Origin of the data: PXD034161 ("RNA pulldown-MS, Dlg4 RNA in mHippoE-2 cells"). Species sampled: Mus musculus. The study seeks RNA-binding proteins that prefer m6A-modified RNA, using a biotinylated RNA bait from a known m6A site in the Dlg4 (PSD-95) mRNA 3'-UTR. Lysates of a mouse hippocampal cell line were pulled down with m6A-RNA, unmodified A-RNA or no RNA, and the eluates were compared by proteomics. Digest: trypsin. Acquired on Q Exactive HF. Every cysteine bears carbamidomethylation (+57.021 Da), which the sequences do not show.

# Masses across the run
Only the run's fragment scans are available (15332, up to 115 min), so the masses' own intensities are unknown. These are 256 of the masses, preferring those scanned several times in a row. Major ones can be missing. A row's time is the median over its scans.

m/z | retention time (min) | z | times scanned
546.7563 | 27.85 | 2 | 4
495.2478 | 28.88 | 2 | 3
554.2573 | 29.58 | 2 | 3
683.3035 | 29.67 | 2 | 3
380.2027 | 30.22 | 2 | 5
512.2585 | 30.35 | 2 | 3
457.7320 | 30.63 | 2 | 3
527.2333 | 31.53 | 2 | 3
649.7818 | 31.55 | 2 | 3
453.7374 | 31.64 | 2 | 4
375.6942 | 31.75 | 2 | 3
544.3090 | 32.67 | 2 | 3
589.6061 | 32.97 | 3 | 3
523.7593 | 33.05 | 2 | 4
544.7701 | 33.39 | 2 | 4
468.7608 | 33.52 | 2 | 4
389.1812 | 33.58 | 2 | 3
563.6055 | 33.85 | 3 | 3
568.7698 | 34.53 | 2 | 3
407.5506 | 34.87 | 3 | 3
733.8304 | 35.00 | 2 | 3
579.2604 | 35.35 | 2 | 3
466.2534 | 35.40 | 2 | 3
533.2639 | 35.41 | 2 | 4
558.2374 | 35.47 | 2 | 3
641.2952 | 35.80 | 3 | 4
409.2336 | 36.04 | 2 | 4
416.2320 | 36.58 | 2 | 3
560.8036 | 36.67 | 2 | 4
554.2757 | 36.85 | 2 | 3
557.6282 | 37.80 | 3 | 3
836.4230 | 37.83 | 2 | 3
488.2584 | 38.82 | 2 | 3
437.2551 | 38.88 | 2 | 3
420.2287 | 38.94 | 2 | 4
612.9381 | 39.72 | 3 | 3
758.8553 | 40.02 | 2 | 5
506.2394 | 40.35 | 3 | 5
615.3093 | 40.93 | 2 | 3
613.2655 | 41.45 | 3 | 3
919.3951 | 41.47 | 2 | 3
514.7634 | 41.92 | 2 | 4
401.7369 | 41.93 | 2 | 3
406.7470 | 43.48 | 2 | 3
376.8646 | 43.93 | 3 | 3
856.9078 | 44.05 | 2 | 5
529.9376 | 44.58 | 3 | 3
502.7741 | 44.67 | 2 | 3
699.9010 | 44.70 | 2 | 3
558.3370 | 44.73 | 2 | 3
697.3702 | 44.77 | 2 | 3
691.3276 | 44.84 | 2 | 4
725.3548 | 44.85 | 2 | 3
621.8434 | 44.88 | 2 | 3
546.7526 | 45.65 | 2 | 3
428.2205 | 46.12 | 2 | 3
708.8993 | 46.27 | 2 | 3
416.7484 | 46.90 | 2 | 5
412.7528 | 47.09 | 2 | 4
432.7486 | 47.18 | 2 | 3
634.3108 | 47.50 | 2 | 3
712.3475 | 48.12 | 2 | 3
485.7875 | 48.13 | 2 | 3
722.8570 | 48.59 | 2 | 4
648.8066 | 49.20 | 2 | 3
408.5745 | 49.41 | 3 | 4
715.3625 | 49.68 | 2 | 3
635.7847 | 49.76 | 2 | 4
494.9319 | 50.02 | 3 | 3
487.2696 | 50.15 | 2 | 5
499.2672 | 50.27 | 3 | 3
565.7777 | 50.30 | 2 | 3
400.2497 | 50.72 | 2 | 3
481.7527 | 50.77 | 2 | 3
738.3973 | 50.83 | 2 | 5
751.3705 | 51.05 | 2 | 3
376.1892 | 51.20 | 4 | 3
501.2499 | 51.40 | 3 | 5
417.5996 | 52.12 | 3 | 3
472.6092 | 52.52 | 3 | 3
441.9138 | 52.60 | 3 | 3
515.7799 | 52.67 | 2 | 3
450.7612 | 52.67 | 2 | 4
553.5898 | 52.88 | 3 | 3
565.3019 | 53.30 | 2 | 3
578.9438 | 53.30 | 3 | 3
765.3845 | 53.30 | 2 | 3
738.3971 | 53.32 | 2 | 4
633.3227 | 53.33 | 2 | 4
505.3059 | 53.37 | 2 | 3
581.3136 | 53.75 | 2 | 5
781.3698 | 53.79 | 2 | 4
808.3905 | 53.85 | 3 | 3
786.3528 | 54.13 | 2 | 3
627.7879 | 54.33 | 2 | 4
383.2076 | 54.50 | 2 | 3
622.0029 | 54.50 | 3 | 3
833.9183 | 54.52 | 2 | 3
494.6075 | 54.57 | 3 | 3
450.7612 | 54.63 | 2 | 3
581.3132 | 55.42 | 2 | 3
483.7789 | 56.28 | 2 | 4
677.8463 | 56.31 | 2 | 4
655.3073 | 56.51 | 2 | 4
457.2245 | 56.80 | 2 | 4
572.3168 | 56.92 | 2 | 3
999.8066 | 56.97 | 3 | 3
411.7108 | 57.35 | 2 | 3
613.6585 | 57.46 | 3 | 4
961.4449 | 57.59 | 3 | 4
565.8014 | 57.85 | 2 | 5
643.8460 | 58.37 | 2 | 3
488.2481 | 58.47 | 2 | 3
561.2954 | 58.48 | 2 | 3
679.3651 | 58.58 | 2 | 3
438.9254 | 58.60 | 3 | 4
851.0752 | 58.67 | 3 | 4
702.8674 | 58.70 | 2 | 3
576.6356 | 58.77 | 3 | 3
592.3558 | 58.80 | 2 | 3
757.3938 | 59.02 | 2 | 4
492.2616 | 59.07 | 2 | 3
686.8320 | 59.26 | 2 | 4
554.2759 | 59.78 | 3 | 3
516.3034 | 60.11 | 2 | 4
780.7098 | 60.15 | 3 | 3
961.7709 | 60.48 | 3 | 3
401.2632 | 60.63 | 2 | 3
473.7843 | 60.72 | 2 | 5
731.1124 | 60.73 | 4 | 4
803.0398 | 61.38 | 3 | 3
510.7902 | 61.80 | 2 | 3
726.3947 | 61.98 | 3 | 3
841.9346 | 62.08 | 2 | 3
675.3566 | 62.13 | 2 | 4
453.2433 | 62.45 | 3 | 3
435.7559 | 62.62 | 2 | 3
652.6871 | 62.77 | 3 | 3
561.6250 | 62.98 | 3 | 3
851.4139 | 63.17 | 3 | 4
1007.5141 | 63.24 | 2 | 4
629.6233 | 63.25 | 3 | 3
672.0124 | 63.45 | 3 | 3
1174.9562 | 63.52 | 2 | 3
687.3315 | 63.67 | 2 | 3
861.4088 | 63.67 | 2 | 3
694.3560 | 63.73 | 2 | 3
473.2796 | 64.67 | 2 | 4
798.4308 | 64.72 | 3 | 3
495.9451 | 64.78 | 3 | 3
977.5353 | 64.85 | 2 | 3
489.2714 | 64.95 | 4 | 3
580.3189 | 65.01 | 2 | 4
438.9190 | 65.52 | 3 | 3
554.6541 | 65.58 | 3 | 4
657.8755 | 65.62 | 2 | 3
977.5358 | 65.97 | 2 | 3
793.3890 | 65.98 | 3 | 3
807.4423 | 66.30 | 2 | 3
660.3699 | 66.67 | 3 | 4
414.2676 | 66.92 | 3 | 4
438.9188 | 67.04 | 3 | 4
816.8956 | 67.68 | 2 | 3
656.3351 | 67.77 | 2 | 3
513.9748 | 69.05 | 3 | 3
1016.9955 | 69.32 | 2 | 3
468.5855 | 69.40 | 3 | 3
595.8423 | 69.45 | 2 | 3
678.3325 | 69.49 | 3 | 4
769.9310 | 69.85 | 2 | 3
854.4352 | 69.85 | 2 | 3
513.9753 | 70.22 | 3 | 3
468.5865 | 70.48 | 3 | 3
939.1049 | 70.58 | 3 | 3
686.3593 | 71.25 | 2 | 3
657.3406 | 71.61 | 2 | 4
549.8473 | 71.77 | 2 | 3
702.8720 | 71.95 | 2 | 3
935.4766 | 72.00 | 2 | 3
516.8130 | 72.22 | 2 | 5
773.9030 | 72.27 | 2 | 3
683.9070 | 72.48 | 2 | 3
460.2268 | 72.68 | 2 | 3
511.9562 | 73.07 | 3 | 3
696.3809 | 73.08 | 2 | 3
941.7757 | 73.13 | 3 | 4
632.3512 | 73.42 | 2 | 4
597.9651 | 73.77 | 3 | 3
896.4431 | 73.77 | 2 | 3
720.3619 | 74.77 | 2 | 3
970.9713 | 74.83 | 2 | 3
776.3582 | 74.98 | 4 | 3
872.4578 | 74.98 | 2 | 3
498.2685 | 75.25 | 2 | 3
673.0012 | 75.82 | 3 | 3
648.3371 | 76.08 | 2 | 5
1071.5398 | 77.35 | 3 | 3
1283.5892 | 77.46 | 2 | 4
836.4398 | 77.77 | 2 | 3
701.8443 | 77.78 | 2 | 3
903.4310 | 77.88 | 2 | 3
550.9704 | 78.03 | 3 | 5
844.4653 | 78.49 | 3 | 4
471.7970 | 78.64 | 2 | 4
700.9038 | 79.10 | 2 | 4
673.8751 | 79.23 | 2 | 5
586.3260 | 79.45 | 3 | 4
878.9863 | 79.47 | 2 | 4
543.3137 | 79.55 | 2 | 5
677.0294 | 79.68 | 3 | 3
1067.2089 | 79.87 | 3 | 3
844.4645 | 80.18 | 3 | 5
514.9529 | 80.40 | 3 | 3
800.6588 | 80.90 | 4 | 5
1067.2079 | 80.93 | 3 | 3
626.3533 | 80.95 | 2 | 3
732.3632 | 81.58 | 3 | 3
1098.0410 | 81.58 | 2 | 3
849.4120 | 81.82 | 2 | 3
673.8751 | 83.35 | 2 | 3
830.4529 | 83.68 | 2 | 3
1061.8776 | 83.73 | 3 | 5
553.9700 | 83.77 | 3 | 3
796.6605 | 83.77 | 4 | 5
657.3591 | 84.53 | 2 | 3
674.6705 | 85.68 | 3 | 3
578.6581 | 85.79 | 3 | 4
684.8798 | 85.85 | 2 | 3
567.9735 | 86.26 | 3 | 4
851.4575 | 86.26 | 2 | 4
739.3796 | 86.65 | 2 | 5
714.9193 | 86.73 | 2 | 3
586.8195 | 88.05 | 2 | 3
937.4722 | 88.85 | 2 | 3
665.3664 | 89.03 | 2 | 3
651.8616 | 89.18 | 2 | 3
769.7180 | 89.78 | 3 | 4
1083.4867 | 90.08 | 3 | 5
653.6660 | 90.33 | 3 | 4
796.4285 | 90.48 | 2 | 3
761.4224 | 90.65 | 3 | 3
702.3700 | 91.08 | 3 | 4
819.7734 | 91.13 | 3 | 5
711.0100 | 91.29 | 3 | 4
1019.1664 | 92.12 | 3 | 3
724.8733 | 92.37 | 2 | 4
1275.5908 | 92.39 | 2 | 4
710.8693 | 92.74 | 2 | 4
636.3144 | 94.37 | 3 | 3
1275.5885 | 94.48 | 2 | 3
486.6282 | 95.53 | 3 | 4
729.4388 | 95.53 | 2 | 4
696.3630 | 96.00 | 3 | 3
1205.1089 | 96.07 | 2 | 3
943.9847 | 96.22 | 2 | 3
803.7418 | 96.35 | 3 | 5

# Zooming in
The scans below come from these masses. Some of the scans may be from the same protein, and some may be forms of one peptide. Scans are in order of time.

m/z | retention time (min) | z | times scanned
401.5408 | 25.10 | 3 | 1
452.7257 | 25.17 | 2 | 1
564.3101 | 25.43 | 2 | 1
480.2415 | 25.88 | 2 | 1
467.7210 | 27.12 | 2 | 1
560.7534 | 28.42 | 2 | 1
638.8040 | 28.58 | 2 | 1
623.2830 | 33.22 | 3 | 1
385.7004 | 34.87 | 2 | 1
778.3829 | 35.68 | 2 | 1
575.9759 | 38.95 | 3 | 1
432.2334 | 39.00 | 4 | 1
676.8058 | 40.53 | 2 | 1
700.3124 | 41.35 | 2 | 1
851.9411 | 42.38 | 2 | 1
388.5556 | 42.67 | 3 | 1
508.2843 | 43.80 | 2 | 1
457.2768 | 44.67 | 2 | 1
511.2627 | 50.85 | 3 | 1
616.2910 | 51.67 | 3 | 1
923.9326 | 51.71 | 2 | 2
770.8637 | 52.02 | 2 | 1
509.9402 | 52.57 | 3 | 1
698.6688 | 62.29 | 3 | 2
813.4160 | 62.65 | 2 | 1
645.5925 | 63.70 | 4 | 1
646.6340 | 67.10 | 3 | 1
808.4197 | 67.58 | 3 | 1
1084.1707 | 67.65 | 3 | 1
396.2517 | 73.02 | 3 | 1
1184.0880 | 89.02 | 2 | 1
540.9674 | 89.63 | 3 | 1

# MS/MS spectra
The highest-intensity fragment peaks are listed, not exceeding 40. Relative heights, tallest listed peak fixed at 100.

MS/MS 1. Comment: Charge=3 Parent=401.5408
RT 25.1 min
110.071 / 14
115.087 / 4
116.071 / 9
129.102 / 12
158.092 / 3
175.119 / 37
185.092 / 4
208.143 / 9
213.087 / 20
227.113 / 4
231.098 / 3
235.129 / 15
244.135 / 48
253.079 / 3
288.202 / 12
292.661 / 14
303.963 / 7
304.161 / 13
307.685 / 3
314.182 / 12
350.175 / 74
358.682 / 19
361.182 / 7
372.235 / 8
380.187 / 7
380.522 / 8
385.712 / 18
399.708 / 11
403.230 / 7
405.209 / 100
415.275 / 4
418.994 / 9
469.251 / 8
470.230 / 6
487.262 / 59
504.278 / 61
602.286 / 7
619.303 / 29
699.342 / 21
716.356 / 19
Fragment assignments: 175.119 is y1 +R, 304.161 is y2 +E, 405.209 is y3 +T, 504.278 is y4 +V, 619.303 is y5 +D, 716.356 is y6 +P, 358.682 is y6++, 372.235 is b3 +SRK, 487.262 is b4 +D, 244.135 is b4++, 292.661 is b5++ +P, 699.342 is b6 +D, 350.175 is b6++, 399.708 is b7++ +V, 158.092 is y1-NH3, 227.113 is b2-NH3, 469.251 is b4-H2O, 470.230 is b4-NH3, 235.129 is b4-H2O++, 185.092 is internal-DP-CO, 213.087 is internal-DP, 231.098 is internal-TE
ID: SRKDPDVTER (very strong)
Source protein: Supervillin (Svil, Q8K4L3)

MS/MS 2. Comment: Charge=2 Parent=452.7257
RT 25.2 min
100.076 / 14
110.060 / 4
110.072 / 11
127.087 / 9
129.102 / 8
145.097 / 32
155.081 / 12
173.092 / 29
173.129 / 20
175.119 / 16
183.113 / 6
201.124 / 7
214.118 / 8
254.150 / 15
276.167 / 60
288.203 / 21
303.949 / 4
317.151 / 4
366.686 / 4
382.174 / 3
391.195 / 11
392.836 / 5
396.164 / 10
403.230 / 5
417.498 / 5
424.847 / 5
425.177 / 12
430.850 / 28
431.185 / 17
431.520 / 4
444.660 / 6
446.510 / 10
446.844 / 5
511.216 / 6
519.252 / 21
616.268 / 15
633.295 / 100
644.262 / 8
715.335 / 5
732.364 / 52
Fragment assignments: 175.119 is y1 +R, 276.167 is y2 +T, 391.195 is y3 +D, 519.252 is y4 +Q, 633.295 is y5 +N, 317.151 is y5++, 732.364 is y6 +V, 366.686 is y6++, 173.092 is b2 +AT, 616.268 is y5-NH3, 715.335 is y6-NH3, 155.081 is b2-H2O, 254.150 is b3-H2O, 145.097 is a2, 173.129 is internal-TV-CO, 183.113 is internal-TV-H2O, 201.124 is internal-TV, 214.118 is internal-VN
ID: ATVNQDTR (very strong)
Source protein: Aspartate--tRNA ligase, cytoplasmic (Dars1, Q922B2)

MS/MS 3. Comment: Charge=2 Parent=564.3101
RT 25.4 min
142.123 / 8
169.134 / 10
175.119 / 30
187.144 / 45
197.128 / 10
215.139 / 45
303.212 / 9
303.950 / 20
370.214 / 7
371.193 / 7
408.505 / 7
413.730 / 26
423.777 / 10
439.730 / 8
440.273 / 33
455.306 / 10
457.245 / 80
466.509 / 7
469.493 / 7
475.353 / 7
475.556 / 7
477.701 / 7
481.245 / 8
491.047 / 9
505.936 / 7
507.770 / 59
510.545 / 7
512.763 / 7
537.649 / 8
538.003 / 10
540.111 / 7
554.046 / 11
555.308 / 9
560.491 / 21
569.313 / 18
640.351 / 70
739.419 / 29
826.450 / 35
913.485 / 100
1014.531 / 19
Fragment assignments: 175.119 is y1 +R, 303.212 is y2 +K, 440.273 is y3 +H, 569.313 is y4 +E, 640.351 is y5 +A, 739.419 is y6 +V, 370.214 is y6++, 826.450 is y7 +S, 413.730 is y7++, 913.485 is y8 +S, 457.245 is y8++, 1014.531 is y9 +T, 507.770 is y9++, 215.139 is b2 +LT, 197.128 is b2-H2O, 371.193 is b4-H2O, 187.144 is a2, 555.308 is parent-H2O++
ID: LTSSVAEHKR (very strong)
Source protein: Supervillin (Svil, Q8K4L3)

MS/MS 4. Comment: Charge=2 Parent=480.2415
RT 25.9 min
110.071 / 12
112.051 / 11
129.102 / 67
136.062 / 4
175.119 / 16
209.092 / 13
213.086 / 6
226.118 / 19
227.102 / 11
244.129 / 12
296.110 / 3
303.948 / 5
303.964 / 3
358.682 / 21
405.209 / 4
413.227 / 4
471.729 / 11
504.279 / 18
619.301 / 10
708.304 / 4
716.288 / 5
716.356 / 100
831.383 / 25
Compared with scan 1, this peptide measures about 243.13 Da lighter. Recurring here: that scan's y1, y3, y4, y5, y6 and y6++. Moved by the same mass: that scan's b4 to 244.129 (b2 here).
Fragment assignments: 175.119 is y1 +R, 405.209 is y3 +TE, 504.279 is y4 +V, 619.301 is y5 +D, 716.356 is y6 +P, 358.682 is y6++, 831.383 is y7 +D, 244.129 is b2 +KD, 226.118 is b2-H2O, 227.102 is b2-NH3, 471.729 is parent-NH3++, 213.086 is internal-DP
ID: KDPDVTER (very strong)
Source protein: Supervillin (Svil, Q8K4L3)

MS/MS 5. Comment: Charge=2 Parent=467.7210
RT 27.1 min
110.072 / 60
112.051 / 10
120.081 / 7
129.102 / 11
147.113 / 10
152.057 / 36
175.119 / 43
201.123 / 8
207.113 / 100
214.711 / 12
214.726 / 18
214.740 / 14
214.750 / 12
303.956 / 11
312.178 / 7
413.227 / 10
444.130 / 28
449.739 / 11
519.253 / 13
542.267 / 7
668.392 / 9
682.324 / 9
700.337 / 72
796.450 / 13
Fragment assignments: 175.119 is y1 +R, 312.178 is y2 +H, 413.227 is y3 +T, 542.267 is y4 +E, 700.337 is y6 +GT, 682.324 is y6-H2O, 207.113 is a2, 110.072 is H immonium, 120.081 is F immonium
ID: SFGTETHR (very strong)
Source protein: Rapamycin-insensitive companion of mTOR (Rictor, Q6QI06)

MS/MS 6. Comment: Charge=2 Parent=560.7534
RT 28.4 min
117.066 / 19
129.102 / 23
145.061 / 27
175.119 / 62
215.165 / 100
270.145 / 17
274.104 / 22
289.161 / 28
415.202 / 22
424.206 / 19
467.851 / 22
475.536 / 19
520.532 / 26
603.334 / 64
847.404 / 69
Fragment assignments: 175.119 is y1 +R, 289.161 is y2 +N, 603.334 is y4 +WK, 847.404 is y6 +ED, 424.206 is y6++, 145.061 is b2 +SG, 274.104 is b3 +E, 415.202 is y6-H2O++, 117.066 is a2
ID: SGEEDWKNR (very strong)
Source protein: Supervillin (Svil, Q8K4L3)

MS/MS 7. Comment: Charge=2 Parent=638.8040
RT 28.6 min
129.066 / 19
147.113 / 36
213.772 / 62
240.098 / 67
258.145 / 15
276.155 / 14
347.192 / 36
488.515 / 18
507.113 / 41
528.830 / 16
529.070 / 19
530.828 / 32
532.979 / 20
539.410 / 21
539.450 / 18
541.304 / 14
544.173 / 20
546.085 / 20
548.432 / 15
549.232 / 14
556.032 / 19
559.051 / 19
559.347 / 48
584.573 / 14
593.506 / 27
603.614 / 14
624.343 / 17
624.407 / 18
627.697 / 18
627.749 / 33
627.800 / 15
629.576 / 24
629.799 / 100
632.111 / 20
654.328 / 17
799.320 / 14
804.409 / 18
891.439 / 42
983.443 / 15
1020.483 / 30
Fragment assignments: 147.113 is y1 +K, 276.155 is y2 +E, 347.192 is y3 +A, 804.409 is y7, 891.439 is y8 +S, 1020.483 is y9 +E, 258.145 is y2-H2O, 240.098 is b2-NH3, 799.320 is b7-H2O, 983.443 is b9-H2O, 629.799 is parent-H2O++
ID: QQESSEQLAEK (very strong)
Source protein: Supervillin (Svil, Q8K4L3)

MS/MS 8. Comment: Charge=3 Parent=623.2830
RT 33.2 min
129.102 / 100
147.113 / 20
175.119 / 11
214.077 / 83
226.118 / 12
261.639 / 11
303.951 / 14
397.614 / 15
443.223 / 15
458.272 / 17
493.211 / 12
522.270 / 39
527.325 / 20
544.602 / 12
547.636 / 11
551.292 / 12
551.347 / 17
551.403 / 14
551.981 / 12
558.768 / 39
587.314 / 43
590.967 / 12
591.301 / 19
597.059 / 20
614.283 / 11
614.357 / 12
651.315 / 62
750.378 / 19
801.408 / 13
Fragment assignments: 175.119 is y1 +R, 522.270 is y4 +TVM[+15.9949], 261.639 is y4++, 651.315 is y5 +E, 750.378 is y6 +V, 443.223 is b4, 458.272 is y4-CH4SO, 587.314 is y5-CH4SO, 801.408 is y7-CH4SO, 226.118 is b2-H2O, 493.211 is b9-H2O++
ID: DKQASEENTDVETVM[+15.9949]R (strong)
Source protein: Supervillin (Svil, Q8K4L3)

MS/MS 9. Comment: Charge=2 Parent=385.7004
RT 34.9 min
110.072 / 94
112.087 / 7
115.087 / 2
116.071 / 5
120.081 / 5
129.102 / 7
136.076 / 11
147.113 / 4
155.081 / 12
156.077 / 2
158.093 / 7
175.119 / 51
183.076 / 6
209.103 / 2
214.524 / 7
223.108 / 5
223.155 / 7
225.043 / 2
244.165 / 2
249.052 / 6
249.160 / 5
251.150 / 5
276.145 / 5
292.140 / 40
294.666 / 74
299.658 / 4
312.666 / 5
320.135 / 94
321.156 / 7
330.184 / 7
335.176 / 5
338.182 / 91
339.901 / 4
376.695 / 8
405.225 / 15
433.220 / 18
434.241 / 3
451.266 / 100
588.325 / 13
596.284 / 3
Fragment assignments: no assignments
ID: unknown

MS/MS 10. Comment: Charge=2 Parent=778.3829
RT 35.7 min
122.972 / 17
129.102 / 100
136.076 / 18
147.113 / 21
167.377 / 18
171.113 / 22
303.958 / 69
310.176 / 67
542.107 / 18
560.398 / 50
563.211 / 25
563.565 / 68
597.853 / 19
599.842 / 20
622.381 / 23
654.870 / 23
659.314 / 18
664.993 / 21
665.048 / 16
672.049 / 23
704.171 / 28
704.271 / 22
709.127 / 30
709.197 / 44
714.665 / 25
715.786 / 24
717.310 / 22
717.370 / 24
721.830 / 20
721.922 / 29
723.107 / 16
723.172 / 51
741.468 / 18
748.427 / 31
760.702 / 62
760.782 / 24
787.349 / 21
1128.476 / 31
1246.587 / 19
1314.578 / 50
Fragment assignments: 147.113 is y1 +K, 310.176 is y2 +Y, 1128.476 is y10, 1314.578 is y12 +SV, 1246.587 is b12, 129.102 is y1-H2O, 136.076 is Y immonium
ID: KLSVDNNTSATDYK (strong)
Source protein: Supervillin (Svil, Q8K4L3)

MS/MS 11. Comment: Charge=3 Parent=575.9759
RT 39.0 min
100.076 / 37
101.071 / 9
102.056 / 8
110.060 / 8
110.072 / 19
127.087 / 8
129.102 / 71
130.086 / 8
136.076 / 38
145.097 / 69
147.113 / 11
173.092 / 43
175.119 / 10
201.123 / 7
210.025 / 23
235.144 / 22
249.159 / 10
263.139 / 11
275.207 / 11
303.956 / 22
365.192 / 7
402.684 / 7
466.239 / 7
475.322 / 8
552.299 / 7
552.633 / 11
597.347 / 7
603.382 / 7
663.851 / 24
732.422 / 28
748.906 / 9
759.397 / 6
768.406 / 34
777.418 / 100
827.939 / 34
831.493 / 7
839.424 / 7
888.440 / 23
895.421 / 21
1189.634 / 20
Fragment assignments: 147.113 is y1 +K, 275.207 is y2 +K, 475.322 is y4 +SL, 603.382 is y5 +Q, 732.422 is y6 +E, 831.493 is y7 +V, 1189.634 is y10 +TQE, 663.851 is y11++ +H, 748.906 is y13++ +GL, 777.418 is y14++ +G, 827.939 is y15++ +T, 552.299 is y15+++, 173.092 is b2 +AT, 895.421 is b9, 129.102 is y1-H2O, 130.086 is y1-NH3, 768.406 is y14-H2O++, 145.097 is a2, 201.123 is internal-SL, 365.192 is internal-GGLH, 101.071 is Q immonium, 102.056 is E immonium, 110.072 is H immonium, 552.633 is y15+++ M+1
ID: ATGGLHTQEVEQSLKK (very strong)
Source protein: Supervillin (Svil, Q8K4L3)

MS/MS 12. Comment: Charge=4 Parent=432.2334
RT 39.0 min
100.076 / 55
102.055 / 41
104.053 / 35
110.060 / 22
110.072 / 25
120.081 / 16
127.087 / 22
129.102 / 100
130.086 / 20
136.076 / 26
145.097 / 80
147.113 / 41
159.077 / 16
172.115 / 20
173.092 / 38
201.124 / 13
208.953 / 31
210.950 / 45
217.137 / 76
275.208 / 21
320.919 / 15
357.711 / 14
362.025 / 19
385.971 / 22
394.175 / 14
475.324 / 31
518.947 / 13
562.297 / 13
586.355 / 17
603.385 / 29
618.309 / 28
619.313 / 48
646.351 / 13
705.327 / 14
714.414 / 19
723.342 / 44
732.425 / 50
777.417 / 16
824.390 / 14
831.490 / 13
The same neutral mass as scan 11, in a different charge state and at about the same time. Shared peaks include that scan's b2, y1, y2, y4, y5, y6, y7 and y14++.
Fragment assignments: 147.113 is y1 +K, 275.208 is y2 +K, 475.324 is y4 +SL, 603.385 is y5 +Q, 732.425 is y6 +E, 831.490 is y7 +V, 777.417 is y14++, 173.092 is b2 +AT, 129.102 is y1-H2O, 130.086 is y1-NH3, 586.355 is y5-NH3, 714.414 is y6-H2O, 357.711 is y6-H2O++, 145.097 is a2, 102.055 is E immonium, 110.072 is H immonium
ID: ATGGLHTQEVEQSLKK (strong)
Source protein: Supervillin (Svil, Q8K4L3)

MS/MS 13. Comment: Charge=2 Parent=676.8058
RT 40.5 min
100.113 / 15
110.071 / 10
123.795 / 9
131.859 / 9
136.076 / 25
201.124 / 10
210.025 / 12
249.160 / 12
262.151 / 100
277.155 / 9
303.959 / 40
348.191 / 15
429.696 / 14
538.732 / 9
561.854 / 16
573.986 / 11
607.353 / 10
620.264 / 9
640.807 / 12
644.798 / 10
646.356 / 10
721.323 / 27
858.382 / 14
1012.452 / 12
Fragment assignments: 262.151 is y2 +SR, 721.323 is y6, 858.382 is y7 +H, 429.696 is y7++, 538.732 is y9++ +AM[+15.9949], 620.264 is y10++ +Y, 277.155 is b2 +IY, 348.191 is b3 +A, 1012.452 is y9-CH4SO, 249.160 is a2, 110.071 is H immonium, 136.076 is Y immonium
ID: IYAM[+15.9949]HWGTDSR (very strong)
Source protein: Guanine nucleotide-binding protein G(I)/G(S)/G(T) subunit beta-1 (Gnb1, P62874) (or a close relative)

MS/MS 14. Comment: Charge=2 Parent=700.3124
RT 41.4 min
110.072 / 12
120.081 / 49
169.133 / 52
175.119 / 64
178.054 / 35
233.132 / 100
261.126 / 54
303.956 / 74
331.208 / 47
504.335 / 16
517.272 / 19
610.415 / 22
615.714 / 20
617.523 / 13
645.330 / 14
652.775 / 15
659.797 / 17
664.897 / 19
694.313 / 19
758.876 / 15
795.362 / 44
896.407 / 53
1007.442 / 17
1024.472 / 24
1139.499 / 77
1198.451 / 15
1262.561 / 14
Fragment assignments: 175.119 is y1 +R, 694.313 is y5, 795.362 is y6 +T, 896.407 is y7 +T, 1024.472 is y8 +Q, 1139.499 is y9 +D, 261.126 is b2 +M[+15.9949]L, 1007.442 is y8-NH3, 233.132 is a2, 120.081 is F immonium
ID: M[+15.9949]LDQTTNFEER (very strong)
Source protein: Smoothelin (Smtn, Q921U8)

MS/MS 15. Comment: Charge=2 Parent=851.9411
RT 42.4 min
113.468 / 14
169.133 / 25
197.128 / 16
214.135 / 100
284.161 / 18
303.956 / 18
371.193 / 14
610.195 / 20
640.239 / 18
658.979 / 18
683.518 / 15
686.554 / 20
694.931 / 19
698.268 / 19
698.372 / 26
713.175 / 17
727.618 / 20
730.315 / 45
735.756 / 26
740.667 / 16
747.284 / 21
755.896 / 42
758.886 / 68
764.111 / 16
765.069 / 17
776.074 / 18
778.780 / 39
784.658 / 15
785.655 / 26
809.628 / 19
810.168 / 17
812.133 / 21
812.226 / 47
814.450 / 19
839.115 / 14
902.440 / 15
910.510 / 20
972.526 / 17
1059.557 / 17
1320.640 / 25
Fragment assignments: 972.526 is y10, 1059.557 is y11 +S, 1320.640 is y14 +SSS, 758.886 is y16++ +PV, 284.161 is b3 +SVP
ID: SVPVSSSSGAAQNSGIVR (strong)
Source protein: Protein NEDD1 (Nedd1, P33215)

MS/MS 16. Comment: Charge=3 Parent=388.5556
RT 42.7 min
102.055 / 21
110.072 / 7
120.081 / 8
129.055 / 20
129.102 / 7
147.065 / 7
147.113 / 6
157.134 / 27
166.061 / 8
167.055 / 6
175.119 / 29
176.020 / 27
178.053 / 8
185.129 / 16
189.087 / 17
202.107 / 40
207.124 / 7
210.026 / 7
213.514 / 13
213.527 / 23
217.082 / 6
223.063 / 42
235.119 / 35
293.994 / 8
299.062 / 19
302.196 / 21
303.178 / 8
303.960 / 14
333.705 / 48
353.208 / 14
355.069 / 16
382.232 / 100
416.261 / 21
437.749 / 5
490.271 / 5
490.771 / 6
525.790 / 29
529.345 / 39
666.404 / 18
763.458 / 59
Fragment assignments: 175.119 is y1 +R, 303.178 is y2 +Q, 416.261 is y3 +L, 529.345 is y4 +I, 666.404 is y5 +H, 333.705 is y5++, 763.458 is y6 +P, 382.232 is y6++, 490.271 is y8++ +SE, 525.790 is y9++ +A, 185.129 is b2 +IA, 437.749 is y7-H2O++, 157.134 is a2, 189.087 is internal-SE-CO, 207.124 is internal-PH-CO, 217.082 is internal-SE, 235.119 is internal-PH, 102.055 is E immonium, 110.072 is H immonium, 490.771 is y8++ M+1
ID: IASEPHILQR (very strong)
Source protein: Acid sphingomyelinase-like phosphodiesterase 3b (Smpdl3b, P58242)

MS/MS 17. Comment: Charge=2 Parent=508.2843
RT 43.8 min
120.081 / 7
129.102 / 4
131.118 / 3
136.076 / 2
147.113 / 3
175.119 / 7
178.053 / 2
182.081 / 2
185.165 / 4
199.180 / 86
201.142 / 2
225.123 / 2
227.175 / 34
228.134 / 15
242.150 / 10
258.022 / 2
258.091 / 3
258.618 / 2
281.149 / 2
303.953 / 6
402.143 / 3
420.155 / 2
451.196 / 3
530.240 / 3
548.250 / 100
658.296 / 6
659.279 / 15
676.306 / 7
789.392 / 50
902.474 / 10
Fragment assignments: no assignments
ID: no reliable match

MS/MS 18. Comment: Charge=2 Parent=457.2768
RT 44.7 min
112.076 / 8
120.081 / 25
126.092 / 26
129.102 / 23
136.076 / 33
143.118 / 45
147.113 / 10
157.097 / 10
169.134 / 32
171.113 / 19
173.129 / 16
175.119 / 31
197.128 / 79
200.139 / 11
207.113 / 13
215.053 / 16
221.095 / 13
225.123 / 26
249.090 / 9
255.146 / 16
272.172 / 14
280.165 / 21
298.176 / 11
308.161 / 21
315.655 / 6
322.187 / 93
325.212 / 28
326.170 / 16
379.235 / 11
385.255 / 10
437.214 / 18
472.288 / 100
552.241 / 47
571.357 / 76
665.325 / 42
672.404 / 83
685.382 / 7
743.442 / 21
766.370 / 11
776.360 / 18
Fragment assignments: 175.119 is y1 +R, 385.255 is y3 +PL, 472.288 is y4 +S, 743.442 is y7 +TLG, 171.113 is b2 +LG, 143.118 is a2, 280.165 is internal-SPL-H2O, 298.176 is internal-SPL
ID: LGTLGSPLR (weak); alternatively QLTLPVSR (very weak)
The evidence is split between these peptides.
Source protein: Polypeptide N-acetylgalactosaminyltransferase 10 (Galnt10, Q6P9S7), if the peptide is right

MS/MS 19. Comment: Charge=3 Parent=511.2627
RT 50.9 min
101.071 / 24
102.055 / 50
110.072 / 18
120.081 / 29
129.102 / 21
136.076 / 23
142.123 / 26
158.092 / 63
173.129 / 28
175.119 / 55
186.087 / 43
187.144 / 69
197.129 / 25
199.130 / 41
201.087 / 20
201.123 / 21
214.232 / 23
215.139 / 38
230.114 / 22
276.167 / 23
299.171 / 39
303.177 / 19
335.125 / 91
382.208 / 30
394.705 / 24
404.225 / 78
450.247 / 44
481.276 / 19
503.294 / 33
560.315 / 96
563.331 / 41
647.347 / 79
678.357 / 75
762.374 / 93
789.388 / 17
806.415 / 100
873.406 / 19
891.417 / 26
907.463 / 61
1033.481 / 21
Fragment assignments: 175.119 is y1 +R, 276.167 is y2 +T, 404.225 is y3 +Q, 503.294 is y4 +V, 560.315 is y5 +G, 647.347 is y6 +S, 762.374 is y7 +D, 891.417 is y8 +E, 186.087 is b2 +NA, 299.171 is b3 +L, 873.406 is y8-H2O, 382.208 is b4-H2O, 481.276 is b5-H2O, 158.092 is a2, 173.129 is internal-TV-CO, 201.087 is internal-AE, 201.123 is internal-TV, 230.114 is internal-QT, 101.071 is Q immonium, 102.055 is E immonium
ID: NALTVAAEDSGVQTR (very strong)
Source protein: Supervillin (Svil, Q8K4L3)
Probable second peptide in the scan: ITQDIFQR/2 at m/z 510.78, with 215.139 is b2, 303.177 is y2, 450.247 is y3, 563.331 is y4, 678.357 is y5, 806.415 is y6, 907.463 is y7

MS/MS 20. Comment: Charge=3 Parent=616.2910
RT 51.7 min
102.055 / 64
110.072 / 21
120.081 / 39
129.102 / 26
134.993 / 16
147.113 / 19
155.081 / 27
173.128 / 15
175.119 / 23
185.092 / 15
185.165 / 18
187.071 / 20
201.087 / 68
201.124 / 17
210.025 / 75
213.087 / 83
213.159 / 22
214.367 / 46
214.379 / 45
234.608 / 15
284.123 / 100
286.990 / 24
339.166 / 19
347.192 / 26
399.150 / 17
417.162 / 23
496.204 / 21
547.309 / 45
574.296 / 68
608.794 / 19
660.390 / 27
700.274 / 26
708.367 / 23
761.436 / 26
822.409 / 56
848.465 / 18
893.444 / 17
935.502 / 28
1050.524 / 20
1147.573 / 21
Fragment assignments: 147.113 is y1 +K, 347.192 is y3 +AE, 547.309 is y5 +SL, 660.390 is y6 +L, 761.436 is y7 +T, 848.465 is y8 +S, 935.502 is y9 +S, 1050.524 is y10 +D, 1147.573 is y11 +P, 574.296 is y11++, 417.162 is b4, 700.274 is b7 +PGE, 129.102 is y1-H2O, 399.150 is b4-H2O, 496.204 is b5-H2O, 102.055 is a1, 284.123 is internal-EPG
ID: ESAEPGEPDSSTLSLAEK (very strong)
Source protein: Supervillin (Svil, Q8K4L3)

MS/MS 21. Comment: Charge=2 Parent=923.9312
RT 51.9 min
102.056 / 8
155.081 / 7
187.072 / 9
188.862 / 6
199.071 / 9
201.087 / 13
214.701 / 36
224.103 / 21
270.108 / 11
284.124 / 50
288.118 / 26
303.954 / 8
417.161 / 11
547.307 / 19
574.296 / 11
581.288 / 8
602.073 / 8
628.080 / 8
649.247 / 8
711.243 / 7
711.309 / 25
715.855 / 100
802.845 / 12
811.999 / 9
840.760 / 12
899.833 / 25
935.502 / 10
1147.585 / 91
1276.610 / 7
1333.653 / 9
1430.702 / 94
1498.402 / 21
The same neutral mass as scan 20, in a different charge state and at about the same time. Shared peaks include that scan's b4, y5, y9, y11 and y11++.
Fragment assignments: 547.307 is y5, 935.502 is y9, 1147.585 is y11 +PD, 574.296 is y11++, 1333.653 is y13 +GE, 1430.702 is y14 +P, 715.855 is y14++, 288.118 is b3 +ESA, 417.161 is b4 +E, 199.071 is b2-H2O, 270.108 is b3-H2O, 102.056 is a1, 155.081 is internal-PG, 187.072 is internal-GE, 201.087 is internal-AE, 284.124 is internal-EPG
ID: ESAEPGEPDSSTLSLAEK (strong)
Source protein: Supervillin (Svil, Q8K4L3)

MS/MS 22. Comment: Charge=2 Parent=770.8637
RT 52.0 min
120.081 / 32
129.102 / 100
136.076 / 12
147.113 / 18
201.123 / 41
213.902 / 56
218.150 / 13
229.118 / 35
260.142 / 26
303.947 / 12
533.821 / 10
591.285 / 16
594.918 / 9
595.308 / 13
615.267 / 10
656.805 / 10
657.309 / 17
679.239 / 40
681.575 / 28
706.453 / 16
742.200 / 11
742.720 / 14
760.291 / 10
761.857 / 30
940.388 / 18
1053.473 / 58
Fragment assignments: 147.113 is y1 +K, 218.150 is y2 +A, 595.308 is y5 +ETF, 940.388 is y8 +DDD, 1053.473 is y9 +L, 591.285 is y10++ +K, 656.805 is y11++ +M, 229.118 is b2 +EV, 129.102 is y1-H2O, 201.123 is a2, 761.857 is parent-H2O++, 260.142 is internal-MK, 120.081 is F immonium
ID: EVMKLDDDETFAK (very strong)
Source protein: Supervillin (Svil, Q8K4L3)

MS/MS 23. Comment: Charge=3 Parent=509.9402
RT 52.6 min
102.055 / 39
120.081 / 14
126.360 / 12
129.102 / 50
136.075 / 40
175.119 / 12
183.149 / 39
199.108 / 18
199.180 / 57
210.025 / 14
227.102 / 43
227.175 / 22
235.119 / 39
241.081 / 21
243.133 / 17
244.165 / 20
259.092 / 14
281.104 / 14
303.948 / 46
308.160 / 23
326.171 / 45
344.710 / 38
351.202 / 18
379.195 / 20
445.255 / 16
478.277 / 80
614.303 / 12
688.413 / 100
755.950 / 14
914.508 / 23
Fragment assignments: 244.165 is y2 +PK, 478.277 is y4 +PH, 688.413 is y6 +PL, 344.710 is y6++, 914.508 is y8 +PE, 227.175 is b2 +LL, 614.303 is b5 +EEE, 129.102 is y1-H2O, 199.180 is a2, 445.255 is internal-PLPH, 102.055 is E immonium
ID: LLEEEPEPLPHPK (strong)
Source protein: Centrosomal protein of 131 kDa (Cep131, Q62036)

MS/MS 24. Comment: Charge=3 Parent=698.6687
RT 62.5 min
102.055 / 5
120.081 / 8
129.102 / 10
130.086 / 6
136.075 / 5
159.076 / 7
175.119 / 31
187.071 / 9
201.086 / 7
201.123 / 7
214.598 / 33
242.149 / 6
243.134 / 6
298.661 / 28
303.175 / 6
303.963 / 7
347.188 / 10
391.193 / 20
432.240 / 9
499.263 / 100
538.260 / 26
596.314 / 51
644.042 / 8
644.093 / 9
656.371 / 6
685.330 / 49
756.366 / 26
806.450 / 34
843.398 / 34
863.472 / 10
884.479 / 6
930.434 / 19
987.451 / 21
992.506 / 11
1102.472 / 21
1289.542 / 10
Fragment assignments: 175.119 is y1 +R, 391.193 is y3 +SE, 538.260 is y4 +F, 685.330 is y5 +F, 756.366 is y6 +A, 843.398 is y7 +S, 930.434 is y8 +S, 987.451 is y9 +G, 1102.472 is y10 +D, 499.263 is b4, 596.314 is b5 +P, 298.661 is b5++, 347.188 is b6++ +P, 806.450 is b7 +L, 863.472 is b8 +G, 432.240 is b8++, 992.506 is b9 +E, 120.081 is b2-NH3++, 159.076 is internal-SA, 187.071 is internal-GE, 102.055 is E immonium
ID: RVQDPPLGEDGSSAFFSER (very strong)
Source protein: Supervillin (Svil, Q8K4L3)

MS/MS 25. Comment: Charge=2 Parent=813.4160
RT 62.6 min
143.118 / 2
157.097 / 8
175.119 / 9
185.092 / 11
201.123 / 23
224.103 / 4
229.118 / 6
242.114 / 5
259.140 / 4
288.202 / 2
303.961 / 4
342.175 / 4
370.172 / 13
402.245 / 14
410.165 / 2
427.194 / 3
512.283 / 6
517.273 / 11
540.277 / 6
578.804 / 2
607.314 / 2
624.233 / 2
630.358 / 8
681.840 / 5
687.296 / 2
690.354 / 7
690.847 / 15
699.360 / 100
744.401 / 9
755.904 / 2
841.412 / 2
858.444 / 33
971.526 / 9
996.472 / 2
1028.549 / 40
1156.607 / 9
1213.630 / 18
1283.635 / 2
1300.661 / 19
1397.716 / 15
Fragment assignments: 175.119 is y1 +R, 288.202 is y2 +L, 402.245 is y3 +N, 517.273 is y4 +D, 630.358 is y5 +L, 996.472 is b9
ID: TRMHGLNDALDNLR (strong)
Source protein: Neurogenic differentiation factor 4 (Neurod4, O09105)

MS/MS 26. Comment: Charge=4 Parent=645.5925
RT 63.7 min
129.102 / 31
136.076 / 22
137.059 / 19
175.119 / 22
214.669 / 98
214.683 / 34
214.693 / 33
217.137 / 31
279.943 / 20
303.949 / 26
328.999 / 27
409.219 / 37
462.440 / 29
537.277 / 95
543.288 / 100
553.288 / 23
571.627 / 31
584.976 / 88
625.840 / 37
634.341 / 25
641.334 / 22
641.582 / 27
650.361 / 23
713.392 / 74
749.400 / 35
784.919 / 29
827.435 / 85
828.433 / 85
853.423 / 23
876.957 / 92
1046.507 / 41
Fragment assignments: 634.341 is y6, 749.400 is y14++, 784.919 is y15++ +A, 828.433 is y16++ +S, 876.957 is y17++ +P, 584.976 is y17+++, 543.288 is b5, 713.392 is b7 +LG, 827.435 is b8 +N, 129.102 is y1-H2O, 641.334 is parent-NH3++++, 641.582 is parent-NH3++++ M+1
ID: RGSLELGNPSAAHLGDELKEVSTAK (strong)
Source protein: Supervillin (Svil, Q8K4L3)

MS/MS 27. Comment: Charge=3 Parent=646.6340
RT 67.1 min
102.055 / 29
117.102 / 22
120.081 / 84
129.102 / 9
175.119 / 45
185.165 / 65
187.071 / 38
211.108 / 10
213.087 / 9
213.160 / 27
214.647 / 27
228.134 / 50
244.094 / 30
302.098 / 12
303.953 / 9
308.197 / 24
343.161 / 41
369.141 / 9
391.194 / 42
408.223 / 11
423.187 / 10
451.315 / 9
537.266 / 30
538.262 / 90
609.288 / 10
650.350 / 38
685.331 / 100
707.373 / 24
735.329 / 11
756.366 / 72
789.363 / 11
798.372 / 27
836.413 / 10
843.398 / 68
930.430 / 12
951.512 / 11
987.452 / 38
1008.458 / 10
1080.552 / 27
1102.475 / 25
Compared with scan 24, this peptide measures about 156.10 Da lighter. The peaks in common include scan 24's y3, y4, y5, y6, y7, y8, y9 and y10. Shifted by that mass: scan 24's b4 to 343.161 (b3 here), b7 to 650.350 (b6 here), b8 to 707.373 (b7 here), b9 to 836.413 (b8 here).
Fragment assignments: 175.119 is y1 +R, 391.194 is y3 +SE, 538.262 is y4 +F, 685.331 is y5 +F, 756.366 is y6 +A, 843.398 is y7 +S, 930.430 is y8 +S, 987.452 is y9 +G, 1102.475 is y10 +D, 798.372 is y15++, 228.134 is b2 +VQ, 343.161 is b3 +D, 537.266 is b5 +PP, 650.350 is b6 +L, 707.373 is b7 +G, 836.413 is b8 +E, 1008.458 is b10 +DG, 789.363 is y15-H2O++, 211.108 is b2-NH3, 423.187 is b4-NH3, 187.071 is internal-GE, 213.087 is internal-DP, 244.094 is internal-QD, 302.098 is internal-GED, 308.197 is internal-PPL, 609.288 is internal-PPLGED, 102.055 is E immonium, 120.081 is F immonium
ID: VQDPPLGEDGSSAFFSER (very strong)
Source protein: Supervillin (Svil, Q8K4L3)

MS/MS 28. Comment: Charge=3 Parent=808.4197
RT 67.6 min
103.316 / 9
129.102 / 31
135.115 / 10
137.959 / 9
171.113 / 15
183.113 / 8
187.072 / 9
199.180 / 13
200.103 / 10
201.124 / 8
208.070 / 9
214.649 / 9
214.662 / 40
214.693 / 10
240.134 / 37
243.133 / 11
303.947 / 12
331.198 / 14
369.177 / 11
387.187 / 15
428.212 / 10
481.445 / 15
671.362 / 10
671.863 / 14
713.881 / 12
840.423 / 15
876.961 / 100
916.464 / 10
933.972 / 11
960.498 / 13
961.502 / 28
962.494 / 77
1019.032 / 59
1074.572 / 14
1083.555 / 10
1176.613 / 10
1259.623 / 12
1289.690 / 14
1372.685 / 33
Fragment assignments: 1176.613 is y11, 1289.690 is y12 +L, 713.881 is y13++ +H, 876.961 is y17++, 933.972 is y18++ +N, 962.494 is y19++ +G, 1019.032 is y20++ +L, 1083.555 is y21++ +E, 387.187 is b4, 129.102 is y1-H2O, 201.124 is y2-NH3, 240.134 is b3-H2O, 369.177 is b4-H2O, 171.113 is internal-LG, 243.133 is internal-LE
ID: GSLELGNPSAAHLGDELKEVSTAK (strong)
Source protein: Supervillin (Svil, Q8K4L3)

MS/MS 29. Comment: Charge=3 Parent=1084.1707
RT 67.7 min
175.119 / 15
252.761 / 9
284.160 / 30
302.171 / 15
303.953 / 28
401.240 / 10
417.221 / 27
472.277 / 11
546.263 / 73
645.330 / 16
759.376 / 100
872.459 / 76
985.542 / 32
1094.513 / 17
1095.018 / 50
Fragment assignments: 175.119 is y1 +R, 417.221 is y3 +NQ, 546.263 is y4 +E, 645.330 is y5 +V, 759.376 is y6 +N, 872.459 is y7 +L, 985.542 is y8 +L, 1094.513 is y19++, 302.171 is b3 +TSL, 401.240 is b4 +V, 472.277 is b5 +A, 284.160 is b3-H2O
ID: TSLVASQDCTPLGSNM[+15.9949]SDQEQLLNVENQR (strong)
Source protein: Supervillin (Svil, Q8K4L3)

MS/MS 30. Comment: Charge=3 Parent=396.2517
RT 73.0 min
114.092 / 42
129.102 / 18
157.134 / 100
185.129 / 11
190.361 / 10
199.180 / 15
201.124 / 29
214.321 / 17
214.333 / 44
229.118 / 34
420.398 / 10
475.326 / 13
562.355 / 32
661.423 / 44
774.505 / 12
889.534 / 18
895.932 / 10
Fragment assignments: 475.326 is y4, 562.355 is y5 +S, 661.423 is y6 +V, 774.505 is y7 +I, 889.534 is y8 +D, 185.129 is b2 +AL, 129.102 is y1-H2O, 157.134 is a2, 201.124 is internal-SL, 229.118 is internal-ID
ID: ALIDIVSSLKK (very strong)
Source protein: Acyl-CoA 6-desaturase (Fads2, Q9Z0R9)

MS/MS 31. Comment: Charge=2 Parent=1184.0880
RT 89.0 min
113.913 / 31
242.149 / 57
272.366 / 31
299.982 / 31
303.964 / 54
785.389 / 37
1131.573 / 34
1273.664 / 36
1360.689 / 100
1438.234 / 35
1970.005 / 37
Fragment assignments: 242.149 is b2 +QL, 785.389 is b8, 1273.664 is b12, 1360.689 is b13 +S
ID: QLAALACGLFVESEGVDFERR (weak)
Source protein: Small subunit processome component 20 homolog (Utp20, Q5XG71), if the peptide is right

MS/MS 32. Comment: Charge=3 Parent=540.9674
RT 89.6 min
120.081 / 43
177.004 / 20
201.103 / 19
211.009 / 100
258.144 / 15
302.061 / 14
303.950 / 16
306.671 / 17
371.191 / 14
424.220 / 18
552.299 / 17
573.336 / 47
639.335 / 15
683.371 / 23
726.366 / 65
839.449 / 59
Fragment assignments: 552.299 is y4, 639.335 is y5 +S, 726.366 is y6 +S, 839.449 is y7 +L, 371.191 is b3 +LEQ, 683.371 is b6 +LQA, 258.144 is y2-H2O
ID: LEQLQAVLSSYLEK (strong)
Source protein: WD repeat-containing protein 18 (Wdr18, Q4VBE8)

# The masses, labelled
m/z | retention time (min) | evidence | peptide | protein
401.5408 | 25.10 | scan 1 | SRKDPDVTER | Svil
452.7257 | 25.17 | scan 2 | ATVNQDTR | Dars1
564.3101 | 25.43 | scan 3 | LTSSVAEHKR | Svil
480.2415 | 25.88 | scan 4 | KDPDVTER | Svil
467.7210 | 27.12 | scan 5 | SFGTETHR | Rictor
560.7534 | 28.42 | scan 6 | SGEEDWKNR | Svil
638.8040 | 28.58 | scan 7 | QQESSEQLAEK | Svil
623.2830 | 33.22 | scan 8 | DKQASEENTDVETVM[+15.9949]R | Svil
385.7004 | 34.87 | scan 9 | unlabelled | -
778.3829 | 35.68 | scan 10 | KLSVDNNTSATDYK | Svil
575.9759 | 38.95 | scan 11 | ATGGLHTQEVEQSLKK | Svil
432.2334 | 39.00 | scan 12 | ATGGLHTQEVEQSLKK | Svil
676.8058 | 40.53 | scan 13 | IYAM[+15.9949]HWGTDSR | Gnb1 (or a close relative)
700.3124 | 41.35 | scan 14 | M[+15.9949]LDQTTNFEER | Smtn
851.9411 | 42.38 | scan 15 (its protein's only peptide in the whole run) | SVPVSSSSGAAQNSGIVR | Nedd1 (rests on one peptide)
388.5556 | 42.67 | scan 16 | IASEPHILQR | Smpdl3b
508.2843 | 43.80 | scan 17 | unlabelled | -
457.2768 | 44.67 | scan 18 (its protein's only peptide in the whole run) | LGTLGSPLR (uncertain) | Galnt10, if the peptide is right (rests on one peptide)
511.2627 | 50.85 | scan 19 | NALTVAAEDSGVQTR | Svil
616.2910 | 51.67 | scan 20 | ESAEPGEPDSSTLSLAEK | Svil
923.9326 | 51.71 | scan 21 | ESAEPGEPDSSTLSLAEK | Svil
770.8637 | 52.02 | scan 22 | EVMKLDDDETFAK | Svil
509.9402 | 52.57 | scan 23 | LLEEEPEPLPHPK | Cep131
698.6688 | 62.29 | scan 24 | RVQDPPLGEDGSSAFFSER | Svil
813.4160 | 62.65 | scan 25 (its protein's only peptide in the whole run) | TRMHGLNDALDNLR | Neurod4 (rests on one peptide)
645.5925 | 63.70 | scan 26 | RGSLELGNPSAAHLGDELKEVSTAK | Svil
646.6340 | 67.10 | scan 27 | VQDPPLGEDGSSAFFSER | Svil
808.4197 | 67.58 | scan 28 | GSLELGNPSAAHLGDELKEVSTAK | Svil
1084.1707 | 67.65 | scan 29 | TSLVASQDCTPLGSNM[+15.9949]SDQEQLLNVENQR | Svil
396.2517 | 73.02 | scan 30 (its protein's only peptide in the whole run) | ALIDIVSSLKK | Fads2 (rests on one peptide)
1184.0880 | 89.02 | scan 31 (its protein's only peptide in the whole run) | QLAALACGLFVESEGVDFERR (uncertain) | Utp20, if the peptide is right (rests on one peptide)
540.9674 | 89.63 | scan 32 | LEQLQAVLSSYLEK | Wdr18

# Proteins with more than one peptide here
- Scans 1, 3, 4, 6, 7, 8, 10, 11, 12, 19, 20, 21, 22, 24, 26, 27, 28 and 29: 16 peptides of Supervillin (Svil, Q8K4L3). These scans cover residues 134-143, 170-217, 760-777, 855-868, 911-925, 958-982, 993-1008, 1042-1052, 1094-1102, 1112-1127, 1254-1266 and 1297-1306 of its 2170 residues.